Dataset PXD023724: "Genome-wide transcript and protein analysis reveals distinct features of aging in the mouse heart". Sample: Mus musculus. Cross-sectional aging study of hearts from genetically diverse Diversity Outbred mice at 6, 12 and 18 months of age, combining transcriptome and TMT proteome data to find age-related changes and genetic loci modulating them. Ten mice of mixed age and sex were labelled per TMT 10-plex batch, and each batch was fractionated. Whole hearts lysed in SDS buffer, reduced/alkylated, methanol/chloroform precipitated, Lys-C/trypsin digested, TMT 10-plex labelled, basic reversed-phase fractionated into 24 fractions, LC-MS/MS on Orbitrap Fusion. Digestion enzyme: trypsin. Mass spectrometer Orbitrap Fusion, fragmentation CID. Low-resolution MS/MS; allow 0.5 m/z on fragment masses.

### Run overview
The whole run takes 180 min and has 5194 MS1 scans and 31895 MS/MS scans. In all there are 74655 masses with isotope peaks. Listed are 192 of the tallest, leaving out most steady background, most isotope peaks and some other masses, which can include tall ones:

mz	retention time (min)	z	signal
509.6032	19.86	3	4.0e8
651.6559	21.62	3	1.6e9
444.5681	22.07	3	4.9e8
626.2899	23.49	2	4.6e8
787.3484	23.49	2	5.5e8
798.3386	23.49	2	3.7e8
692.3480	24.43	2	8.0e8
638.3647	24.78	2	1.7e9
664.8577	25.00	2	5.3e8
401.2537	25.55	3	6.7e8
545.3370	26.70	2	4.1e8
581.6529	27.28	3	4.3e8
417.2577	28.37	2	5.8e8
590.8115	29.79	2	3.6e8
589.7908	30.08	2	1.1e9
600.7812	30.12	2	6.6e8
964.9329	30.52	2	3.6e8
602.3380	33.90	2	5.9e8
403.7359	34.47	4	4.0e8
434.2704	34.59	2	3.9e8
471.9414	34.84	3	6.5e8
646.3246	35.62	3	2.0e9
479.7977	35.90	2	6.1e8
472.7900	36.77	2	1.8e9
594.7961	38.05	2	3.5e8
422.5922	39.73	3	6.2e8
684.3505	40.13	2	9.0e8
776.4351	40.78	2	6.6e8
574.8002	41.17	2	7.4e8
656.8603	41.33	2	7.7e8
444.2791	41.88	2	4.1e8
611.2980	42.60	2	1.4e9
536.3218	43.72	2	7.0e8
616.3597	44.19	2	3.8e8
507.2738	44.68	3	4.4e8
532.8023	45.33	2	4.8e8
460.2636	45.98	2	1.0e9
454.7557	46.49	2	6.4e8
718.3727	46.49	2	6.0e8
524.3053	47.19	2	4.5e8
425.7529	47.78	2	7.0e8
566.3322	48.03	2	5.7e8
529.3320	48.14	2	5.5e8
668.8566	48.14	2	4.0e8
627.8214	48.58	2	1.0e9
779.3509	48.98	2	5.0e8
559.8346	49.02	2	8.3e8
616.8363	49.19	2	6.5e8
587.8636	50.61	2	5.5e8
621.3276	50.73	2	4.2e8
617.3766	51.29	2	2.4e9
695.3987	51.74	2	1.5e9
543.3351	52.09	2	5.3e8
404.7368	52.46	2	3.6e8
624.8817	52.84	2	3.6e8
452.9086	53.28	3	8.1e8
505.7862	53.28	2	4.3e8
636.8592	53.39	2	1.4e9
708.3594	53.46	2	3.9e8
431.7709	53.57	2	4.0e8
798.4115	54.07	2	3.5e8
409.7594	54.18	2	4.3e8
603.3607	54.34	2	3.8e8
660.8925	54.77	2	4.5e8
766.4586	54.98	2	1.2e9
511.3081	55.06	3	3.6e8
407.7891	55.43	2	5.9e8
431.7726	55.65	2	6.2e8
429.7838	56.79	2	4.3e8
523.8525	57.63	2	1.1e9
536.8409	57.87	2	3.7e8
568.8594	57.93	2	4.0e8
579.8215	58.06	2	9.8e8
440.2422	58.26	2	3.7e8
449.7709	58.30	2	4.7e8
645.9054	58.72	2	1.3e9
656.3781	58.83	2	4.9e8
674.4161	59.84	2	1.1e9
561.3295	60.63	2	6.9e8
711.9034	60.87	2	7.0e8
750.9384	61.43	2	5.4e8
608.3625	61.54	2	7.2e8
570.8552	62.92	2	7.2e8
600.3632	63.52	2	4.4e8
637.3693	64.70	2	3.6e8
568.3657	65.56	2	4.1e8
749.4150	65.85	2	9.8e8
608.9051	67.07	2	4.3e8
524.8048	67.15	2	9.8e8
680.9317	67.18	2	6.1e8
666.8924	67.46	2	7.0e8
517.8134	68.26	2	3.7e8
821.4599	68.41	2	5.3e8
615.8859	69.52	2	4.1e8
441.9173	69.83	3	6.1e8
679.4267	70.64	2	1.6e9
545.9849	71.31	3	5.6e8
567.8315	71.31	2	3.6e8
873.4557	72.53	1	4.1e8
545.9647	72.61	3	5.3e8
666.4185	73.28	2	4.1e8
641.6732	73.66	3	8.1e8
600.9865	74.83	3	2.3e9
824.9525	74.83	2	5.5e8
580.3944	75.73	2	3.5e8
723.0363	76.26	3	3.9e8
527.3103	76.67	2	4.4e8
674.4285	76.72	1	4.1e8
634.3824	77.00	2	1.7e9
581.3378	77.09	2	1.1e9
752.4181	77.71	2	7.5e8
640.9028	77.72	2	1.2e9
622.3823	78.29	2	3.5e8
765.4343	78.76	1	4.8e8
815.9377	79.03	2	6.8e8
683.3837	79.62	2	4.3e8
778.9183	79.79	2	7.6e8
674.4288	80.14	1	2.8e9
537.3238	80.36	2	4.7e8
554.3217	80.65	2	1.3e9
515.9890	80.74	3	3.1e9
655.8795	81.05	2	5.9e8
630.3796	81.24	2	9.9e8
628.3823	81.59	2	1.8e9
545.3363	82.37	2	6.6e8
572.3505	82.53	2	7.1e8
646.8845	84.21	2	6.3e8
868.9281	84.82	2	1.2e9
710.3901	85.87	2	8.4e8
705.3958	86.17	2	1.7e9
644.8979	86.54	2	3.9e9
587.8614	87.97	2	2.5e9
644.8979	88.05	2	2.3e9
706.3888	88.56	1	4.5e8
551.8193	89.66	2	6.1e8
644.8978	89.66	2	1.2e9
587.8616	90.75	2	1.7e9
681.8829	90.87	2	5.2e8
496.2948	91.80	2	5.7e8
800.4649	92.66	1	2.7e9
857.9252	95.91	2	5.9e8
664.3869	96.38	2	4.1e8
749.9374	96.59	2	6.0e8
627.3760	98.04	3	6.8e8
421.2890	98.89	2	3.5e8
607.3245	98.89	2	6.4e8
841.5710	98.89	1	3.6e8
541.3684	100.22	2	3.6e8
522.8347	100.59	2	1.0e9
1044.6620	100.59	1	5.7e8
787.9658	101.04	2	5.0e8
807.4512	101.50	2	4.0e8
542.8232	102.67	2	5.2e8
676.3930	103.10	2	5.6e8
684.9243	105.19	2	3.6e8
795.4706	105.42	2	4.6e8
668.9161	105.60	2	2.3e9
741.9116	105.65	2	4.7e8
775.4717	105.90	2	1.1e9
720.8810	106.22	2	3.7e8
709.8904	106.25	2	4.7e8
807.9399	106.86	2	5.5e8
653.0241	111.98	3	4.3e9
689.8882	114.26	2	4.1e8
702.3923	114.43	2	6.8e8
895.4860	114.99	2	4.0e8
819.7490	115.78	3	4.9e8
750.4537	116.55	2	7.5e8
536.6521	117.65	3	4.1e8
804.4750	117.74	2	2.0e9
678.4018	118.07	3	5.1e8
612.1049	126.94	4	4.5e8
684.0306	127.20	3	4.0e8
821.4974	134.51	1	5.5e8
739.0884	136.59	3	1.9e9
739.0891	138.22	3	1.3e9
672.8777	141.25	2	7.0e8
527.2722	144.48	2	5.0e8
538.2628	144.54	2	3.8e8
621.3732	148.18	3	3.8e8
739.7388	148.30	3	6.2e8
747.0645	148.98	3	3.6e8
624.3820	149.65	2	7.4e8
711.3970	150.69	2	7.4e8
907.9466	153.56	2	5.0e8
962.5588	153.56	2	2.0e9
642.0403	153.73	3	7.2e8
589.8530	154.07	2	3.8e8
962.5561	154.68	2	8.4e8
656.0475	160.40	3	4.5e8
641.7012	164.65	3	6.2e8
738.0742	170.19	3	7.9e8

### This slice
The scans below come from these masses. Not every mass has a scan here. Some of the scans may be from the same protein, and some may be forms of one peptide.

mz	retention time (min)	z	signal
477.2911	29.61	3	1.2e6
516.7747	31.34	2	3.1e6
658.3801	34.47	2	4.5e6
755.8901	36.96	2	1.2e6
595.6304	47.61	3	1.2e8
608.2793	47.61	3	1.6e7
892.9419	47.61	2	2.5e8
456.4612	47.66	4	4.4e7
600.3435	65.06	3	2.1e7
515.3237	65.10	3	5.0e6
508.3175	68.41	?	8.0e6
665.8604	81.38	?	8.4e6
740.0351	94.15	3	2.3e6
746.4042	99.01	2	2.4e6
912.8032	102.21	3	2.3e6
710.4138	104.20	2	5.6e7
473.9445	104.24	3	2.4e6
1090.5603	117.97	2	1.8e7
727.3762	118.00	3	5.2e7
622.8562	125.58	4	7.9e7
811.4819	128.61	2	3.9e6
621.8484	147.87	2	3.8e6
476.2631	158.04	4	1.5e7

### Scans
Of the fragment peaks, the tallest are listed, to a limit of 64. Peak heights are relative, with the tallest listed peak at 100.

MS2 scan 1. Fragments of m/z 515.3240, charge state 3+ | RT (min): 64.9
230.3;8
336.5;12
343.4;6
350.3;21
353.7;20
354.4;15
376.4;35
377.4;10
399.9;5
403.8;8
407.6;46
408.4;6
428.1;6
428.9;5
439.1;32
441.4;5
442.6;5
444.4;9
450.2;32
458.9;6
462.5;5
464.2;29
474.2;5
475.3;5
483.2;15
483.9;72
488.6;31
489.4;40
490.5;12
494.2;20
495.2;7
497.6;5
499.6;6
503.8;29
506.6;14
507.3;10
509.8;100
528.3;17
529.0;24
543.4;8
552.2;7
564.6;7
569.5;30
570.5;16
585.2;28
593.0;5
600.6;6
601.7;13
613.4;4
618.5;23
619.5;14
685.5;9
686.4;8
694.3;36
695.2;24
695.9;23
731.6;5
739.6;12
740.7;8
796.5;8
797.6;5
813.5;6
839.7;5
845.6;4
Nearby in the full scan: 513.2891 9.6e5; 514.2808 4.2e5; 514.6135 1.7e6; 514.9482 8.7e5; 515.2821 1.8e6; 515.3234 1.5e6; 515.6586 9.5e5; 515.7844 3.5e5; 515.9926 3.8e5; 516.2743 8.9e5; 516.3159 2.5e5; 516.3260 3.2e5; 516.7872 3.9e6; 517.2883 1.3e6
Rank 1: [+229.1629]-RALENIELK[+229.1629] (prob. 0.99)
From: Large ribosomal subunit protein uL3-like (Rpl3l, E9PWZ3)
Matched peaks: 350.3 b4++, 376.4 y1, 377.4 y1 13C, 407.6 b5++, 464.2 b6++, 489.4 y2, 490.5 y2 13C, 509.8 parent-H2O+++, 528.3 b7++, 585.2 b8++, 618.5 y3, 731.6 y4, 813.5 b5, 845.6 y5

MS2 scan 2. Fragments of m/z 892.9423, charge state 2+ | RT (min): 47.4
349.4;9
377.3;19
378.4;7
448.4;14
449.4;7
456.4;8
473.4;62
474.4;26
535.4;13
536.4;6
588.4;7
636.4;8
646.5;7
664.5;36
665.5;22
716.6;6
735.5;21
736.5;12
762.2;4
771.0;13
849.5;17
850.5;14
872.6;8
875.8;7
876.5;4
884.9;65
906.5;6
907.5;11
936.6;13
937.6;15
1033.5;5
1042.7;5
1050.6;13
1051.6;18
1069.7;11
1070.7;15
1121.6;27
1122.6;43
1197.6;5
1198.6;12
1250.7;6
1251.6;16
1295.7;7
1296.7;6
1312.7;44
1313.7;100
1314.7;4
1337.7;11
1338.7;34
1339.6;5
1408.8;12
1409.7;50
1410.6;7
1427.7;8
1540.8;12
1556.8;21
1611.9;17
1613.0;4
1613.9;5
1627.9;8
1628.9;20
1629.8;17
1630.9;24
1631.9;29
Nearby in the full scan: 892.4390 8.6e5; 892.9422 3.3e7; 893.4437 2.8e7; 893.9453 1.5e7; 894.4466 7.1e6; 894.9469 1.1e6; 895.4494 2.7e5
Rank 1: [+229.1629]-FASEANGYQDNIAR (prob. 0.99)
From: Desmin (Des, P31001)
Matched peaks: 349.4 a1, 377.3 b1, 378.4 b1 13C, 448.4 b2, 456.4 y4-NH3, 473.4 y4, 474.4 y4 13C, 535.4 b3, 536.4 b3 13C, 588.4 y5, 636.4 a4, 646.5 b4-H2O, 664.5 b4, 716.6 y6, 735.5 b5, 736.5 b5 13C, 849.5 b6, 884.9 parent-NH3++, 906.5 b7, 936.6 y8, 1033.5 y9-NH3, 1050.6 y9, 1051.6 b8-H2O, 1069.7 b8, 1121.6 y10, 1197.6 b9, 1250.7 y11, 1295.7 b10-NH3, 1296.7 b10-NH3 13C, 1312.7 b10, 1337.7 y12, 1408.8 y13, 1409.7 b11-NH3, 1410.6 b11-NH3 13C

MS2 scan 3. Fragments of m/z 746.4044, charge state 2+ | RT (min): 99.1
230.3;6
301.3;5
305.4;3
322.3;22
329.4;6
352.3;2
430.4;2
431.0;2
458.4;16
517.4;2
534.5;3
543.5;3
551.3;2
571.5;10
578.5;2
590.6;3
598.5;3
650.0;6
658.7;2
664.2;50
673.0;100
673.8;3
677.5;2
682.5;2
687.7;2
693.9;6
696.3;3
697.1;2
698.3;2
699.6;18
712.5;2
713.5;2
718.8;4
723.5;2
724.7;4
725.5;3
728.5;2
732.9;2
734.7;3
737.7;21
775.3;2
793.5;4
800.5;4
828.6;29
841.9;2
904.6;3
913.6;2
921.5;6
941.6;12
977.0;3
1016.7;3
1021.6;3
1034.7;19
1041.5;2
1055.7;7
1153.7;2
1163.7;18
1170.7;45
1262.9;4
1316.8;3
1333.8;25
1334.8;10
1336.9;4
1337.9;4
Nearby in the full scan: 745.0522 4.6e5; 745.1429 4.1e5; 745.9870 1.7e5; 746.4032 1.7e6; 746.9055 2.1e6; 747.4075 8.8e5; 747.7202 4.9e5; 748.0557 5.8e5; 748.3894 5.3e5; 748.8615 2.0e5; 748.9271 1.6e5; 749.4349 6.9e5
Rank 1: [+229.1629]-VELQELNDRF (prob. 0.99)
From: Desmin (Des, P31001) (or a close relative)
Matched peaks: 301.3 a1, 322.3 y2, 329.4 b1, 430.4 a2, 458.4 b2, 543.5 a3, 551.3 y4, 571.5 b3, 664.2 b9++ or y5, 682.5 b4-NH3, 699.6 b4, 737.7 parent-H2O++, 793.5 y6, 800.5 a5, 828.6 b5, 904.6 y7-NH3, 921.5 y7, 941.6 b6, 1016.7 y8-H2O, 1034.7 y8, 1055.7 b7, 1153.7 b8-NH3, 1163.7 y9, 1170.7 b8

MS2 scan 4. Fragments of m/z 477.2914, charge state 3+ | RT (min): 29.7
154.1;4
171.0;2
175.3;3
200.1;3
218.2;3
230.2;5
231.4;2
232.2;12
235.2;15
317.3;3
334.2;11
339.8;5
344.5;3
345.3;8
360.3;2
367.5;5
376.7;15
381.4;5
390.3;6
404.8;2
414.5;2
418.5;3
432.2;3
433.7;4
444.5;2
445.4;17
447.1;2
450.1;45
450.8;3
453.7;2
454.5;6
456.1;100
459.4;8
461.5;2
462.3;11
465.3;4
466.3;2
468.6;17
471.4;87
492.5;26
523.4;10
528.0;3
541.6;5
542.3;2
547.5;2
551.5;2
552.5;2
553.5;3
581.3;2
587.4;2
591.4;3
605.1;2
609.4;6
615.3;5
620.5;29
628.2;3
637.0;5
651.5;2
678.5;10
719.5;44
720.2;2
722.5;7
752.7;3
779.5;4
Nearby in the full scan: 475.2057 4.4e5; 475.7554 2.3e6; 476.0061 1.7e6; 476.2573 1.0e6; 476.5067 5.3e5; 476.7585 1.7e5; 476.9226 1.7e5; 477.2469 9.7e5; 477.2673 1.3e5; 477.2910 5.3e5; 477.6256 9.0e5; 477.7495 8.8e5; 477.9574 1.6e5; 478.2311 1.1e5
Rank 1: [+229.1629]-VIVHTQM[+15.9949]K[+229.1629] (prob. 0.98)
From: Large ribosomal subunit protein uL3-like (Rpl3l, E9PWZ3)
Matched peaks: 376.7 y4++ or y1, 445.4 y5++ or b6-H2O++, 454.5 b6++, 471.4 parent-H2O+++, 523.4 y2, 528.0 b7++, 541.6 b3, 651.5 y3, 678.5 b4, 752.7 y4, 779.5 b5

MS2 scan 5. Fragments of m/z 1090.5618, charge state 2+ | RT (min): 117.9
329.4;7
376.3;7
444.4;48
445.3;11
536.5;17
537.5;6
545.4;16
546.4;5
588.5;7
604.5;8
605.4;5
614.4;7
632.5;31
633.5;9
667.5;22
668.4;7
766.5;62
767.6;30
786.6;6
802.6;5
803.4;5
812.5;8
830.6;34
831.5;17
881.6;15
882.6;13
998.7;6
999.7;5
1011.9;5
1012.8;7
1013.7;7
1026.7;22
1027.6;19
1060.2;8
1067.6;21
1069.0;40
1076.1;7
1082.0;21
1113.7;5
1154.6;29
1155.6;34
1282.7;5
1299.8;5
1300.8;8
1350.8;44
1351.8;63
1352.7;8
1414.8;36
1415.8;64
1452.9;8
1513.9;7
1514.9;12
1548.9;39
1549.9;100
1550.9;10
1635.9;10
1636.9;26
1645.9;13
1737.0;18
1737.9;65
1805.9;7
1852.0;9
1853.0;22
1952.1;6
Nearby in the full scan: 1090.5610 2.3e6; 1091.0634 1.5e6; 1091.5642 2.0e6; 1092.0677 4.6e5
Rank 1: [+229.1629]-VDTSPTPVSWDVMC[+57.0215]K[+229.1629] (prob. 0.99)
From: NADH dehydrogenase [ubiquinone] 1 beta subcomplex subunit 8, mitochondrial (Ndufb8, Q9D6J5)
Matched peaks: 329.4 b1, 376.3 y1, 444.4 b2, 445.3 b2 13C, 536.5 y2, 537.5 y2 13C, 545.4 b3, 546.4 b3 13C, 604.5 a4, 614.4 b4-H2O, 632.5 b4, 633.5 b4 13C, 667.5 y3, 668.4 y3 13C, 766.5 y4, 767.6 y4 13C, 802.6 a6, 812.5 b6-H2O, 830.6 b6, 831.5 b6 13C, 881.6 y5, 998.7 a8, 1026.7 b8, 1067.6 y6, 1113.7 b9, 1154.6 y7, 1299.8 b10, 1350.8 y9, 1414.8 b11, 1513.9 b12, 1548.9 y11, 1635.9 y12, 1737.0 y13, 1852.0 y14

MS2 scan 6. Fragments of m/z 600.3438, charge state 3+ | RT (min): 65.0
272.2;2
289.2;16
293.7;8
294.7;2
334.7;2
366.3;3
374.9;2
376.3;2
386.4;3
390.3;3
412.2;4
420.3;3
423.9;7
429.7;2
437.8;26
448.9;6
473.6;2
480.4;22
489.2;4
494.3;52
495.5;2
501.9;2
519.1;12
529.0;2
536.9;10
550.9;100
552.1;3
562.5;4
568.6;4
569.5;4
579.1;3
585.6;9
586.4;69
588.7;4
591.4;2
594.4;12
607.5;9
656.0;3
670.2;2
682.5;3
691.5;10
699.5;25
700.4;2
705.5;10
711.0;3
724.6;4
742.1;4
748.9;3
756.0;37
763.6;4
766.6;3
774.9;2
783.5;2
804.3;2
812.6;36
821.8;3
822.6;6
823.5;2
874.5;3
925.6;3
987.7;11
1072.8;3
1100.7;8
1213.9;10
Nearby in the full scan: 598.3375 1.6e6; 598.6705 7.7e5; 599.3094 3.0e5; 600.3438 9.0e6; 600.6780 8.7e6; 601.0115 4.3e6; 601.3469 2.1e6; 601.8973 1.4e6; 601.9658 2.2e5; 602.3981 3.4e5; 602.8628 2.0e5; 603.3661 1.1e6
Rank 1: [+229.1629]-RAGVTC[+57.0215]IILPAENR (prob. 0.99)
From: Lon protease homolog, mitochondrial (Lonp1, Q8CGK3)
Matched peaks: 289.2 y2, 386.4 b1, 437.8 b6++, 494.3 b7++, 550.9 b8++, 585.6 y10-NH3++ or a4, 586.4 y5, 607.5 b9++, 656.0 b10++, 691.5 b11++, 699.5 y6, 700.4 y6 13C, 756.0 b12++, 812.6 y7, 874.5 b6, 925.6 y8, 987.7 b7, 1100.7 b8, 1213.9 b9

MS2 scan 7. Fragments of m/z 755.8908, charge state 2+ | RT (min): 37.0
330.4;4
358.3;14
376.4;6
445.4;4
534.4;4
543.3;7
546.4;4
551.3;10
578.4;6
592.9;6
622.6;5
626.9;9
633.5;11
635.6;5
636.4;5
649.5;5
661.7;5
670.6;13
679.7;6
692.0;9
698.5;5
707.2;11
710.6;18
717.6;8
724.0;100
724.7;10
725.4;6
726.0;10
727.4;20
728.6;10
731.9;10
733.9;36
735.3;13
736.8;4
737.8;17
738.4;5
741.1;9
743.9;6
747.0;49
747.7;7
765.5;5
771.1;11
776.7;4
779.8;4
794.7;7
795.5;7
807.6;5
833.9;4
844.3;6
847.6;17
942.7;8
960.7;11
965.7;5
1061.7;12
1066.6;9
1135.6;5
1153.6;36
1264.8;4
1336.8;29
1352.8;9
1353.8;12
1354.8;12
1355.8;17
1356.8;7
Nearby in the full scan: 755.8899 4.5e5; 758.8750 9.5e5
Rank 1: [+229.1629]-QSTSLTLTC[+57.0215]DR (prob. 0.99)
From: Neutrophilic granule protein (Ngp, O08692)
Matched peaks: 330.4 a1, 358.3 b1, 445.4 b2, 546.4 b3, 551.3 y4, 633.5 b4, 747.0 parent-H2O++, 765.5 y6, 847.6 b6, 942.7 b7-H2O, 960.7 b7, 965.7 y8, 1061.7 b8, 1066.6 y9, 1135.6 y10-H2O, 1153.6 y10, 1336.8 b10

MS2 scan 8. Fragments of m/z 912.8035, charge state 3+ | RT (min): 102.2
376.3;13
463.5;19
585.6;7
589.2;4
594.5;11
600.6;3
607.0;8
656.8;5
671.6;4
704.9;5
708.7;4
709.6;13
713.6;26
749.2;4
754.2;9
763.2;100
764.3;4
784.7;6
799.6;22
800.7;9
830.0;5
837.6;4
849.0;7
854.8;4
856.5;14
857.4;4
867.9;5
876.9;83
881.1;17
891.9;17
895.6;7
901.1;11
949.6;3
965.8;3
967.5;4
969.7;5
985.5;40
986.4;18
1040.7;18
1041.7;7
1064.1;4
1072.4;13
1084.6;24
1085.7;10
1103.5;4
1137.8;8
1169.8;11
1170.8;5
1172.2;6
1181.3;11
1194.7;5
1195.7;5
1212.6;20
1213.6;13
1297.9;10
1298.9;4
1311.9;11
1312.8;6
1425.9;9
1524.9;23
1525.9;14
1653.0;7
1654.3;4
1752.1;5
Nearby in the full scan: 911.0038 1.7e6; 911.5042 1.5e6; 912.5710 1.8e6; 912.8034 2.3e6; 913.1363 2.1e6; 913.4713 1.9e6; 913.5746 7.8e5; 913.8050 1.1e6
Rank 1: [+229.1629]-ELQAQLQEQQVQVEM[+15.9949]DMSK[+229.1629] (prob. 0.95)
From: Desmin (Des, P31001)
Matched peaks: 376.3 y1, 463.5 y2, 594.5 y3, 600.6 b3, 607.0 y8++, 671.6 b4, 709.6 y4, 713.6 b10++, 754.2 b11-H2O++, 763.2 b11++, 784.7 y11++, 799.6 b5, 800.7 b5 13C, 849.0 y12++, 856.5 y5, 857.4 y5 13C, 876.9 b13++, 895.6 b6-NH3, 967.5 y6-H2O, 969.7 y14++, 985.5 y6, 986.4 y6 13C, 1040.7 b7, 1041.7 b7 13C, 1072.4 b16++, 1084.6 y7, 1085.7 y7 13C, 1137.8 b17++, 1169.8 b8, 1170.8 b8 13C, 1172.2 b18-H2O++, 1181.3 b18++, 1194.7 y8-H2O, 1195.7 y8-NH3, 1212.6 y8, 1213.6 y8 13C, 1297.9 b9, 1298.9 b9 13C, 1425.9 b10, 1524.9 b11, 1525.9 b11 13C, 1653.0 b12, 1752.1 b13

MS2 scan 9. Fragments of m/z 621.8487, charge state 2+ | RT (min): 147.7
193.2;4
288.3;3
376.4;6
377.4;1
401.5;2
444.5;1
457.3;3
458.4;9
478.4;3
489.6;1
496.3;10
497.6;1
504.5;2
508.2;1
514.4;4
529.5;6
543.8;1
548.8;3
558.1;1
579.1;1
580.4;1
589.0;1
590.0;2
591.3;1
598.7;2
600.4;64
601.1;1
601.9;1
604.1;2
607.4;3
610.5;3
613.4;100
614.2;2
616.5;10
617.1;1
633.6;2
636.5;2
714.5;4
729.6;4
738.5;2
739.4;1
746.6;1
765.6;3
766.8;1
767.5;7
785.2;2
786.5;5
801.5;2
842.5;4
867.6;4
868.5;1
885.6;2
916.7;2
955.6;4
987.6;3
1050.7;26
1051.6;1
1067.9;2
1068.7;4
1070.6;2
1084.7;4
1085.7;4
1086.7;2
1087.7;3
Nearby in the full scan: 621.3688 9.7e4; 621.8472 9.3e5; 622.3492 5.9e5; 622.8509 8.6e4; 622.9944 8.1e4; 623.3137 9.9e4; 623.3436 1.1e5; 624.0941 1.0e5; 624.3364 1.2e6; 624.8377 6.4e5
Rank 1: [+42.0106]-M[+15.9949]NPQTVLLLR (prob. 0.95)
From: Transmembrane protein 127 (Tmem127, Q8BGP5)
Matched peaks: 288.3 y2, 496.3 y4-H2O, 514.4 y4, 529.5 b4, 714.5 y6, 729.6 b6, 955.6 b8, 1050.7 b9-H2O, 1068.7 b9

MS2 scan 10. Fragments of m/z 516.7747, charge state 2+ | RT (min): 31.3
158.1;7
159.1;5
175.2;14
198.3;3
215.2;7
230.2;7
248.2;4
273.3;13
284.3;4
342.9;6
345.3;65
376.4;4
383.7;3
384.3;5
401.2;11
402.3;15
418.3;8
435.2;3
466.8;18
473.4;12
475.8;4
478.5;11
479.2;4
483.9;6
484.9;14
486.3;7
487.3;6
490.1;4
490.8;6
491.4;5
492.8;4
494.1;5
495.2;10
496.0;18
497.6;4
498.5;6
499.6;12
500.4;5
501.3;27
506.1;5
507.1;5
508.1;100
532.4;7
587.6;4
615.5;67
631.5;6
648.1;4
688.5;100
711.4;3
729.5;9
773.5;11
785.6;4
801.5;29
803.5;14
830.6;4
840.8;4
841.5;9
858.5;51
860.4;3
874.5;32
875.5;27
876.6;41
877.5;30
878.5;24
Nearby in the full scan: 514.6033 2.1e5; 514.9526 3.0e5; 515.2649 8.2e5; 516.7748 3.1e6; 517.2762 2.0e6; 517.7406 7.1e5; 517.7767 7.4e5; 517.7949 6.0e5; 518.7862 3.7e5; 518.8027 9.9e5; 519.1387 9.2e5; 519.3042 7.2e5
Rank 1: [+229.1629]-DGVNWGR (prob. 0.99)
From: Bcl-2-like protein 1 (Bcl2l1, Q64373) (or a close relative)
Matched peaks: 158.1 y1-NH3, 175.2 y1, 215.2 y2-NH3, 345.3 b1, 384.3 b2-H2O, 401.2 y3-NH3, 402.3 b2, 418.3 y3, 473.4 a3, 501.3 b3, 508.1 parent-H2O++, 532.4 y4, 615.5 b4, 631.5 y5, 688.5 y6, 773.5 a5, 801.5 b5, 841.5 b6-NH3, 858.5 b6

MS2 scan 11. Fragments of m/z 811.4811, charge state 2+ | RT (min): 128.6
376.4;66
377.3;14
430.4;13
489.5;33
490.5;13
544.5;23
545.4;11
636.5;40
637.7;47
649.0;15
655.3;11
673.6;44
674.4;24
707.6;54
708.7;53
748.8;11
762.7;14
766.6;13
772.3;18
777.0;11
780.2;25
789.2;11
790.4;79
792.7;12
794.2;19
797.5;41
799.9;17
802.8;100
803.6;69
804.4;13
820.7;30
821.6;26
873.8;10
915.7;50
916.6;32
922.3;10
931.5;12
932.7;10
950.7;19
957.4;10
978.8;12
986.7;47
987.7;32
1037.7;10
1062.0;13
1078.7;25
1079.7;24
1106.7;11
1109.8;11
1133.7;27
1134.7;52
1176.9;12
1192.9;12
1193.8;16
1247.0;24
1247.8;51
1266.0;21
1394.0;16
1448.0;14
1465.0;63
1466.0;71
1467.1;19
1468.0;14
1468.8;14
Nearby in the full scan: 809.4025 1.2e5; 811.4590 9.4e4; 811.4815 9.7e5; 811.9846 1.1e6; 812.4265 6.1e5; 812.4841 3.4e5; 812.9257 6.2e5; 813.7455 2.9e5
Rank 1: [+229.1629]-SLNEEIAFLK[+229.1629] (prob. 0.99)
From: Desmin (Des, P31001)
Matched peaks: 376.4 y1, 377.3 y1 13C, 430.4 b2, 489.5 y2, 490.5 y2 13C, 544.5 b3, 545.4 b3 13C, 636.5 y3, 673.6 b4, 674.4 b4 13C, 707.6 y4, 802.8 parent-H2O++, 820.7 y5, 915.7 b6, 916.6 b6 13C, 986.7 b7, 987.7 b7 13C, 1078.7 y7, 1133.7 b8, 1192.9 y8

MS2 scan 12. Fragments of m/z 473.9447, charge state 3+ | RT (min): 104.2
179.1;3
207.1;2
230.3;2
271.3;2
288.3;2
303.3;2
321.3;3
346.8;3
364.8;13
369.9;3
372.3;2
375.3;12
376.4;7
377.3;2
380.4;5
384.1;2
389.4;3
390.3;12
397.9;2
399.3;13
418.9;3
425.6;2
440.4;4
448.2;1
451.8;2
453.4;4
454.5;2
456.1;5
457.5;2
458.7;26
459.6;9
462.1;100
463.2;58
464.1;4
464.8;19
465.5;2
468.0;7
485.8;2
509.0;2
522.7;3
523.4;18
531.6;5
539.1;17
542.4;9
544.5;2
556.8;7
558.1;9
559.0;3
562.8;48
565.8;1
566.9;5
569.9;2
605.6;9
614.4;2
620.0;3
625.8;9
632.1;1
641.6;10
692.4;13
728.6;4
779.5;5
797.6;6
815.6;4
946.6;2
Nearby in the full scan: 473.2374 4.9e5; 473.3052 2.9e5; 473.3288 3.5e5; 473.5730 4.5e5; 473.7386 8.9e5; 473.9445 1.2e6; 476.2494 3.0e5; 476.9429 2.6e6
Rank 1: [+229.1629]-VVNVSSMVSLR (prob. 0.99)
From: Carbonyl reductase [NADPH] 1 (Cbr1, P48758)
Matched peaks: 288.3 y2, 346.8 y6++, 364.8 b5++, 375.3 y3, 390.3 y7++, 399.3 b6-H2O++, 464.8 b7-H2O++, 523.4 b8++, 542.4 b3, 558.1 b9-H2O++, 566.9 b9++, 605.6 y5, 641.6 b4, 692.4 y6, 728.6 b5, 779.5 y7, 815.6 b6, 946.6 b7

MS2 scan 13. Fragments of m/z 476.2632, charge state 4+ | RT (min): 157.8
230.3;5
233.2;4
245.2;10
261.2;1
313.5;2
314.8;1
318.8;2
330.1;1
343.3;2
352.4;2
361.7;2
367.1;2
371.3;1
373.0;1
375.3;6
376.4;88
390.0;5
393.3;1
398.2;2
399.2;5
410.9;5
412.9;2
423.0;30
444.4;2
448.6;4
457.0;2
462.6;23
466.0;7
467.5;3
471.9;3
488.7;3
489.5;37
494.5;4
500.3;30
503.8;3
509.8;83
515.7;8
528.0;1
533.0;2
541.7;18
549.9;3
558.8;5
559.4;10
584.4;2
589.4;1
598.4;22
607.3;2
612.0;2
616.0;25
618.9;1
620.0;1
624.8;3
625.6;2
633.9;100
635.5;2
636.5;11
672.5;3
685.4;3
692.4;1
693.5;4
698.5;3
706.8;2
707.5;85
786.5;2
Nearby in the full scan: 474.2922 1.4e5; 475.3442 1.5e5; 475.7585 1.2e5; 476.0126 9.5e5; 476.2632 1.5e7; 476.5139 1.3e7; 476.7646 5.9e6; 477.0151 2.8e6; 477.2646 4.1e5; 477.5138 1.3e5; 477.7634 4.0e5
Against scan 11, the neutral mass is about 280.08 Da heavier. The peaks in common include scan 11's y1, y2 and y3.
Rank 1: [+229.1629]-IESLNEEIAFLK[+229.1629] plus a calcium ion in place of two protons (+37.947 Da), site not determined (prob. 0.90)
From: Desmin (Des, P31001)
Matched peaks: 245.2 y2++, 318.8 y3++, 376.4 y1, 489.5 y2, 494.5 y6++, 541.7 b7++, 559.4 b3, 598.4 b8++, 616.0 y8++, 633.9 b9++, 636.5 y3, 707.5 y4 or b10++

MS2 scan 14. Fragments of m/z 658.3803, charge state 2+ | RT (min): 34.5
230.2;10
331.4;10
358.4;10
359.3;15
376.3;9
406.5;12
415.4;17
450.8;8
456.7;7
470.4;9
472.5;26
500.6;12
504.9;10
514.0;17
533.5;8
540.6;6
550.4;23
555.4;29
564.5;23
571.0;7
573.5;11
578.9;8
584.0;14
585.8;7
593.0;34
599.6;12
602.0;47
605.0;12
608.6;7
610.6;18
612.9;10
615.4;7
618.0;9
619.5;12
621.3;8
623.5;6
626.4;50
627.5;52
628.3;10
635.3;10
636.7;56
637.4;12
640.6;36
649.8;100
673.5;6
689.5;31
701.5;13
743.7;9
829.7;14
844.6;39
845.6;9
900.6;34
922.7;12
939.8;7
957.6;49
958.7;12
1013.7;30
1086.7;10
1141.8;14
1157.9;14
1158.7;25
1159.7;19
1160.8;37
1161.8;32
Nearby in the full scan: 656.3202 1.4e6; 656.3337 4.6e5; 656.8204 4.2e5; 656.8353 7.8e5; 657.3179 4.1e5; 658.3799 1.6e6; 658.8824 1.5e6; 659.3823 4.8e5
Rank 1: [+229.1629]-ELTQQALQR (prob. 0.99)
From: Partitioning defective 3 homolog B (Pard3b, Q9CSB4)
Matched peaks: 331.4 a1, 359.3 b1, 470.4 y4-NH3 or y8-H2O++, 472.5 b2, 555.4 b3-H2O, 573.5 b3, 615.4 y5, 649.8 parent-H2O++, 673.5 a4, 701.5 b4, 829.7 b5, 844.6 y7, 845.6 y7 13C, 900.6 b6, 957.6 y8, 958.7 y8 13C, 1013.7 b7, 1141.8 b8

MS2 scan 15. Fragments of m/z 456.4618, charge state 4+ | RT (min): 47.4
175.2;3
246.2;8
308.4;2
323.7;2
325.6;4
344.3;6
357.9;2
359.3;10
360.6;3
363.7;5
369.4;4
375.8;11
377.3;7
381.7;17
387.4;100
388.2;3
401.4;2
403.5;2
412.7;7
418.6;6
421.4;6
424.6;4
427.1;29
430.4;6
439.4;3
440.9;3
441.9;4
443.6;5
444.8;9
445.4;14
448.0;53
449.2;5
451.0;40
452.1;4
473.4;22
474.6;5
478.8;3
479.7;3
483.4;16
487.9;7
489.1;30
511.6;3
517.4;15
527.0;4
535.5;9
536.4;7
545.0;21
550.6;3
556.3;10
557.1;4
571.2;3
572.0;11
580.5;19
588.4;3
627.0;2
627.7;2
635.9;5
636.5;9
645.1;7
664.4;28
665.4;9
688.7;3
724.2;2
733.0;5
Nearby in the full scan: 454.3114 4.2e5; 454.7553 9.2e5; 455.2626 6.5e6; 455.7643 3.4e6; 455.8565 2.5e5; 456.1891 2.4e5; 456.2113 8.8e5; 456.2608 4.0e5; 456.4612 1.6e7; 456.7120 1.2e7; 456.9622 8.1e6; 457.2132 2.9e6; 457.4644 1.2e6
Relative to scan 2, the neutral mass is about 37.95 Da heavier. Recurring here: scan 2's b1, b4 and y4.
Rank 1: [+229.1629]-FASEANGYQDNIAR, carrying a calcium ion in place of two protons (+37.947 Da) at an undetermined site (prob. 0.90)
From: Desmin (Des, P31001)
Matched peaks: 175.2 y1, 246.2 y2, 359.3 y3, 377.3 b1, 444.8 b7-H2O++, 473.4 y4, 474.6 y4 13C, 487.9 y8++, 517.4 b3-H2O, 535.5 b3 or b8++, 545.0 y9++, 580.5 y10++, 664.4 b4, 665.4 b4 13C

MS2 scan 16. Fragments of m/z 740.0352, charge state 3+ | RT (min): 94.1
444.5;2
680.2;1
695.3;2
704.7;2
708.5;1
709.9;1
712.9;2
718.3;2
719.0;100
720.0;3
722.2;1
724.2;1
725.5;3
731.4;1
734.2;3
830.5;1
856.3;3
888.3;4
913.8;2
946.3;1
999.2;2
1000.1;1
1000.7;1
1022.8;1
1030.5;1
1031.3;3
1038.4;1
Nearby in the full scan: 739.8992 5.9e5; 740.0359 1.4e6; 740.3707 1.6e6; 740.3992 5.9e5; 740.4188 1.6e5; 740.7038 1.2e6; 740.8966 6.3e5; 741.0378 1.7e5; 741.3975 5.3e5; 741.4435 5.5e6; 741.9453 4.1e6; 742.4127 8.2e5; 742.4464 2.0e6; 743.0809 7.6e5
Rank 1: none found

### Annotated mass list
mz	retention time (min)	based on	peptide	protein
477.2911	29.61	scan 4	[+229.1629]-VIVHTQM[+15.9949]K[+229.1629]	Rpl3l
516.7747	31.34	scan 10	[+229.1629]-DGVNWGR	Bcl2l1 (or a close relative)
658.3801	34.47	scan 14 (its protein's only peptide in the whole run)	[+229.1629]-ELTQQALQR	Pard3b (rests on one peptide)
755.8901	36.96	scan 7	[+229.1629]-QSTSLTLTC[+57.0215]DR	Ngp
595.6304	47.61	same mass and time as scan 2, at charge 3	[+229.1629]-FASEANGYQDNIAR	Des
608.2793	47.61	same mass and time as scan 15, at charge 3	[+229.1629]-FASEANGYQDNIAR and a calcium ion in place of two protons (+37.947 Da), position not fixed by the fragments	Des
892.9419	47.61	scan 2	[+229.1629]-FASEANGYQDNIAR	Des
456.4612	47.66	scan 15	[+229.1629]-FASEANGYQDNIAR, carrying a calcium ion in place of two protons (+37.947 Da) at an undetermined site	Des
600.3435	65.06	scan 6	[+229.1629]-RAGVTC[+57.0215]IILPAENR	Lonp1
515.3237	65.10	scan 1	[+229.1629]-RALENIELK[+229.1629]	Rpl3l
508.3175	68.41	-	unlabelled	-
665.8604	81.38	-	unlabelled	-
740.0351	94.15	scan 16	unlabelled	-
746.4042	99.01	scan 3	[+229.1629]-VELQELNDRF	Des (or a close relative)
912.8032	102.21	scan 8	[+229.1629]-ELQAQLQEQQVQVEM[+15.9949]DMSK[+229.1629]	Des
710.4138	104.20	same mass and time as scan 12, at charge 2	[+229.1629]-VVNVSSMVSLR	Cbr1
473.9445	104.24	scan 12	[+229.1629]-VVNVSSMVSLR	Cbr1
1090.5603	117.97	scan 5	[+229.1629]-VDTSPTPVSWDVMC[+57.0215]K[+229.1629]	Ndufb8
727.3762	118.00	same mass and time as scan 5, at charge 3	[+229.1629]-VDTSPTPVSWDVMC[+57.0215]K[+229.1629]	Ndufb8
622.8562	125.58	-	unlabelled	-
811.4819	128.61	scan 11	[+229.1629]-SLNEEIAFLK[+229.1629]	Des
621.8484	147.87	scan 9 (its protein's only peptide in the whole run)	[+42.0106]-M[+15.9949]NPQTVLLLR	Tmem127 (rests on one peptide)
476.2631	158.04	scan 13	[+229.1629]-IESLNEEIAFLK[+229.1629] plus a calcium ion in place of two protons (+37.947 Da), site not determined	Des

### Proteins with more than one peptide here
- Scans 1 and 4: 2 peptides of Large ribosomal subunit protein uL3-like (Rpl3l, E9PWZ3). These scans cover residues 162-169 and 358-366 of its 407 residues.
- Scans 2, 3, 8, 11, 13 and 15: 5 peptides of Desmin (Des, P31001). These scans cover residues 109-118, 228-239, 248-266 and 355-368 of its 469 residues. 1 of the peptides could also come from a close relative.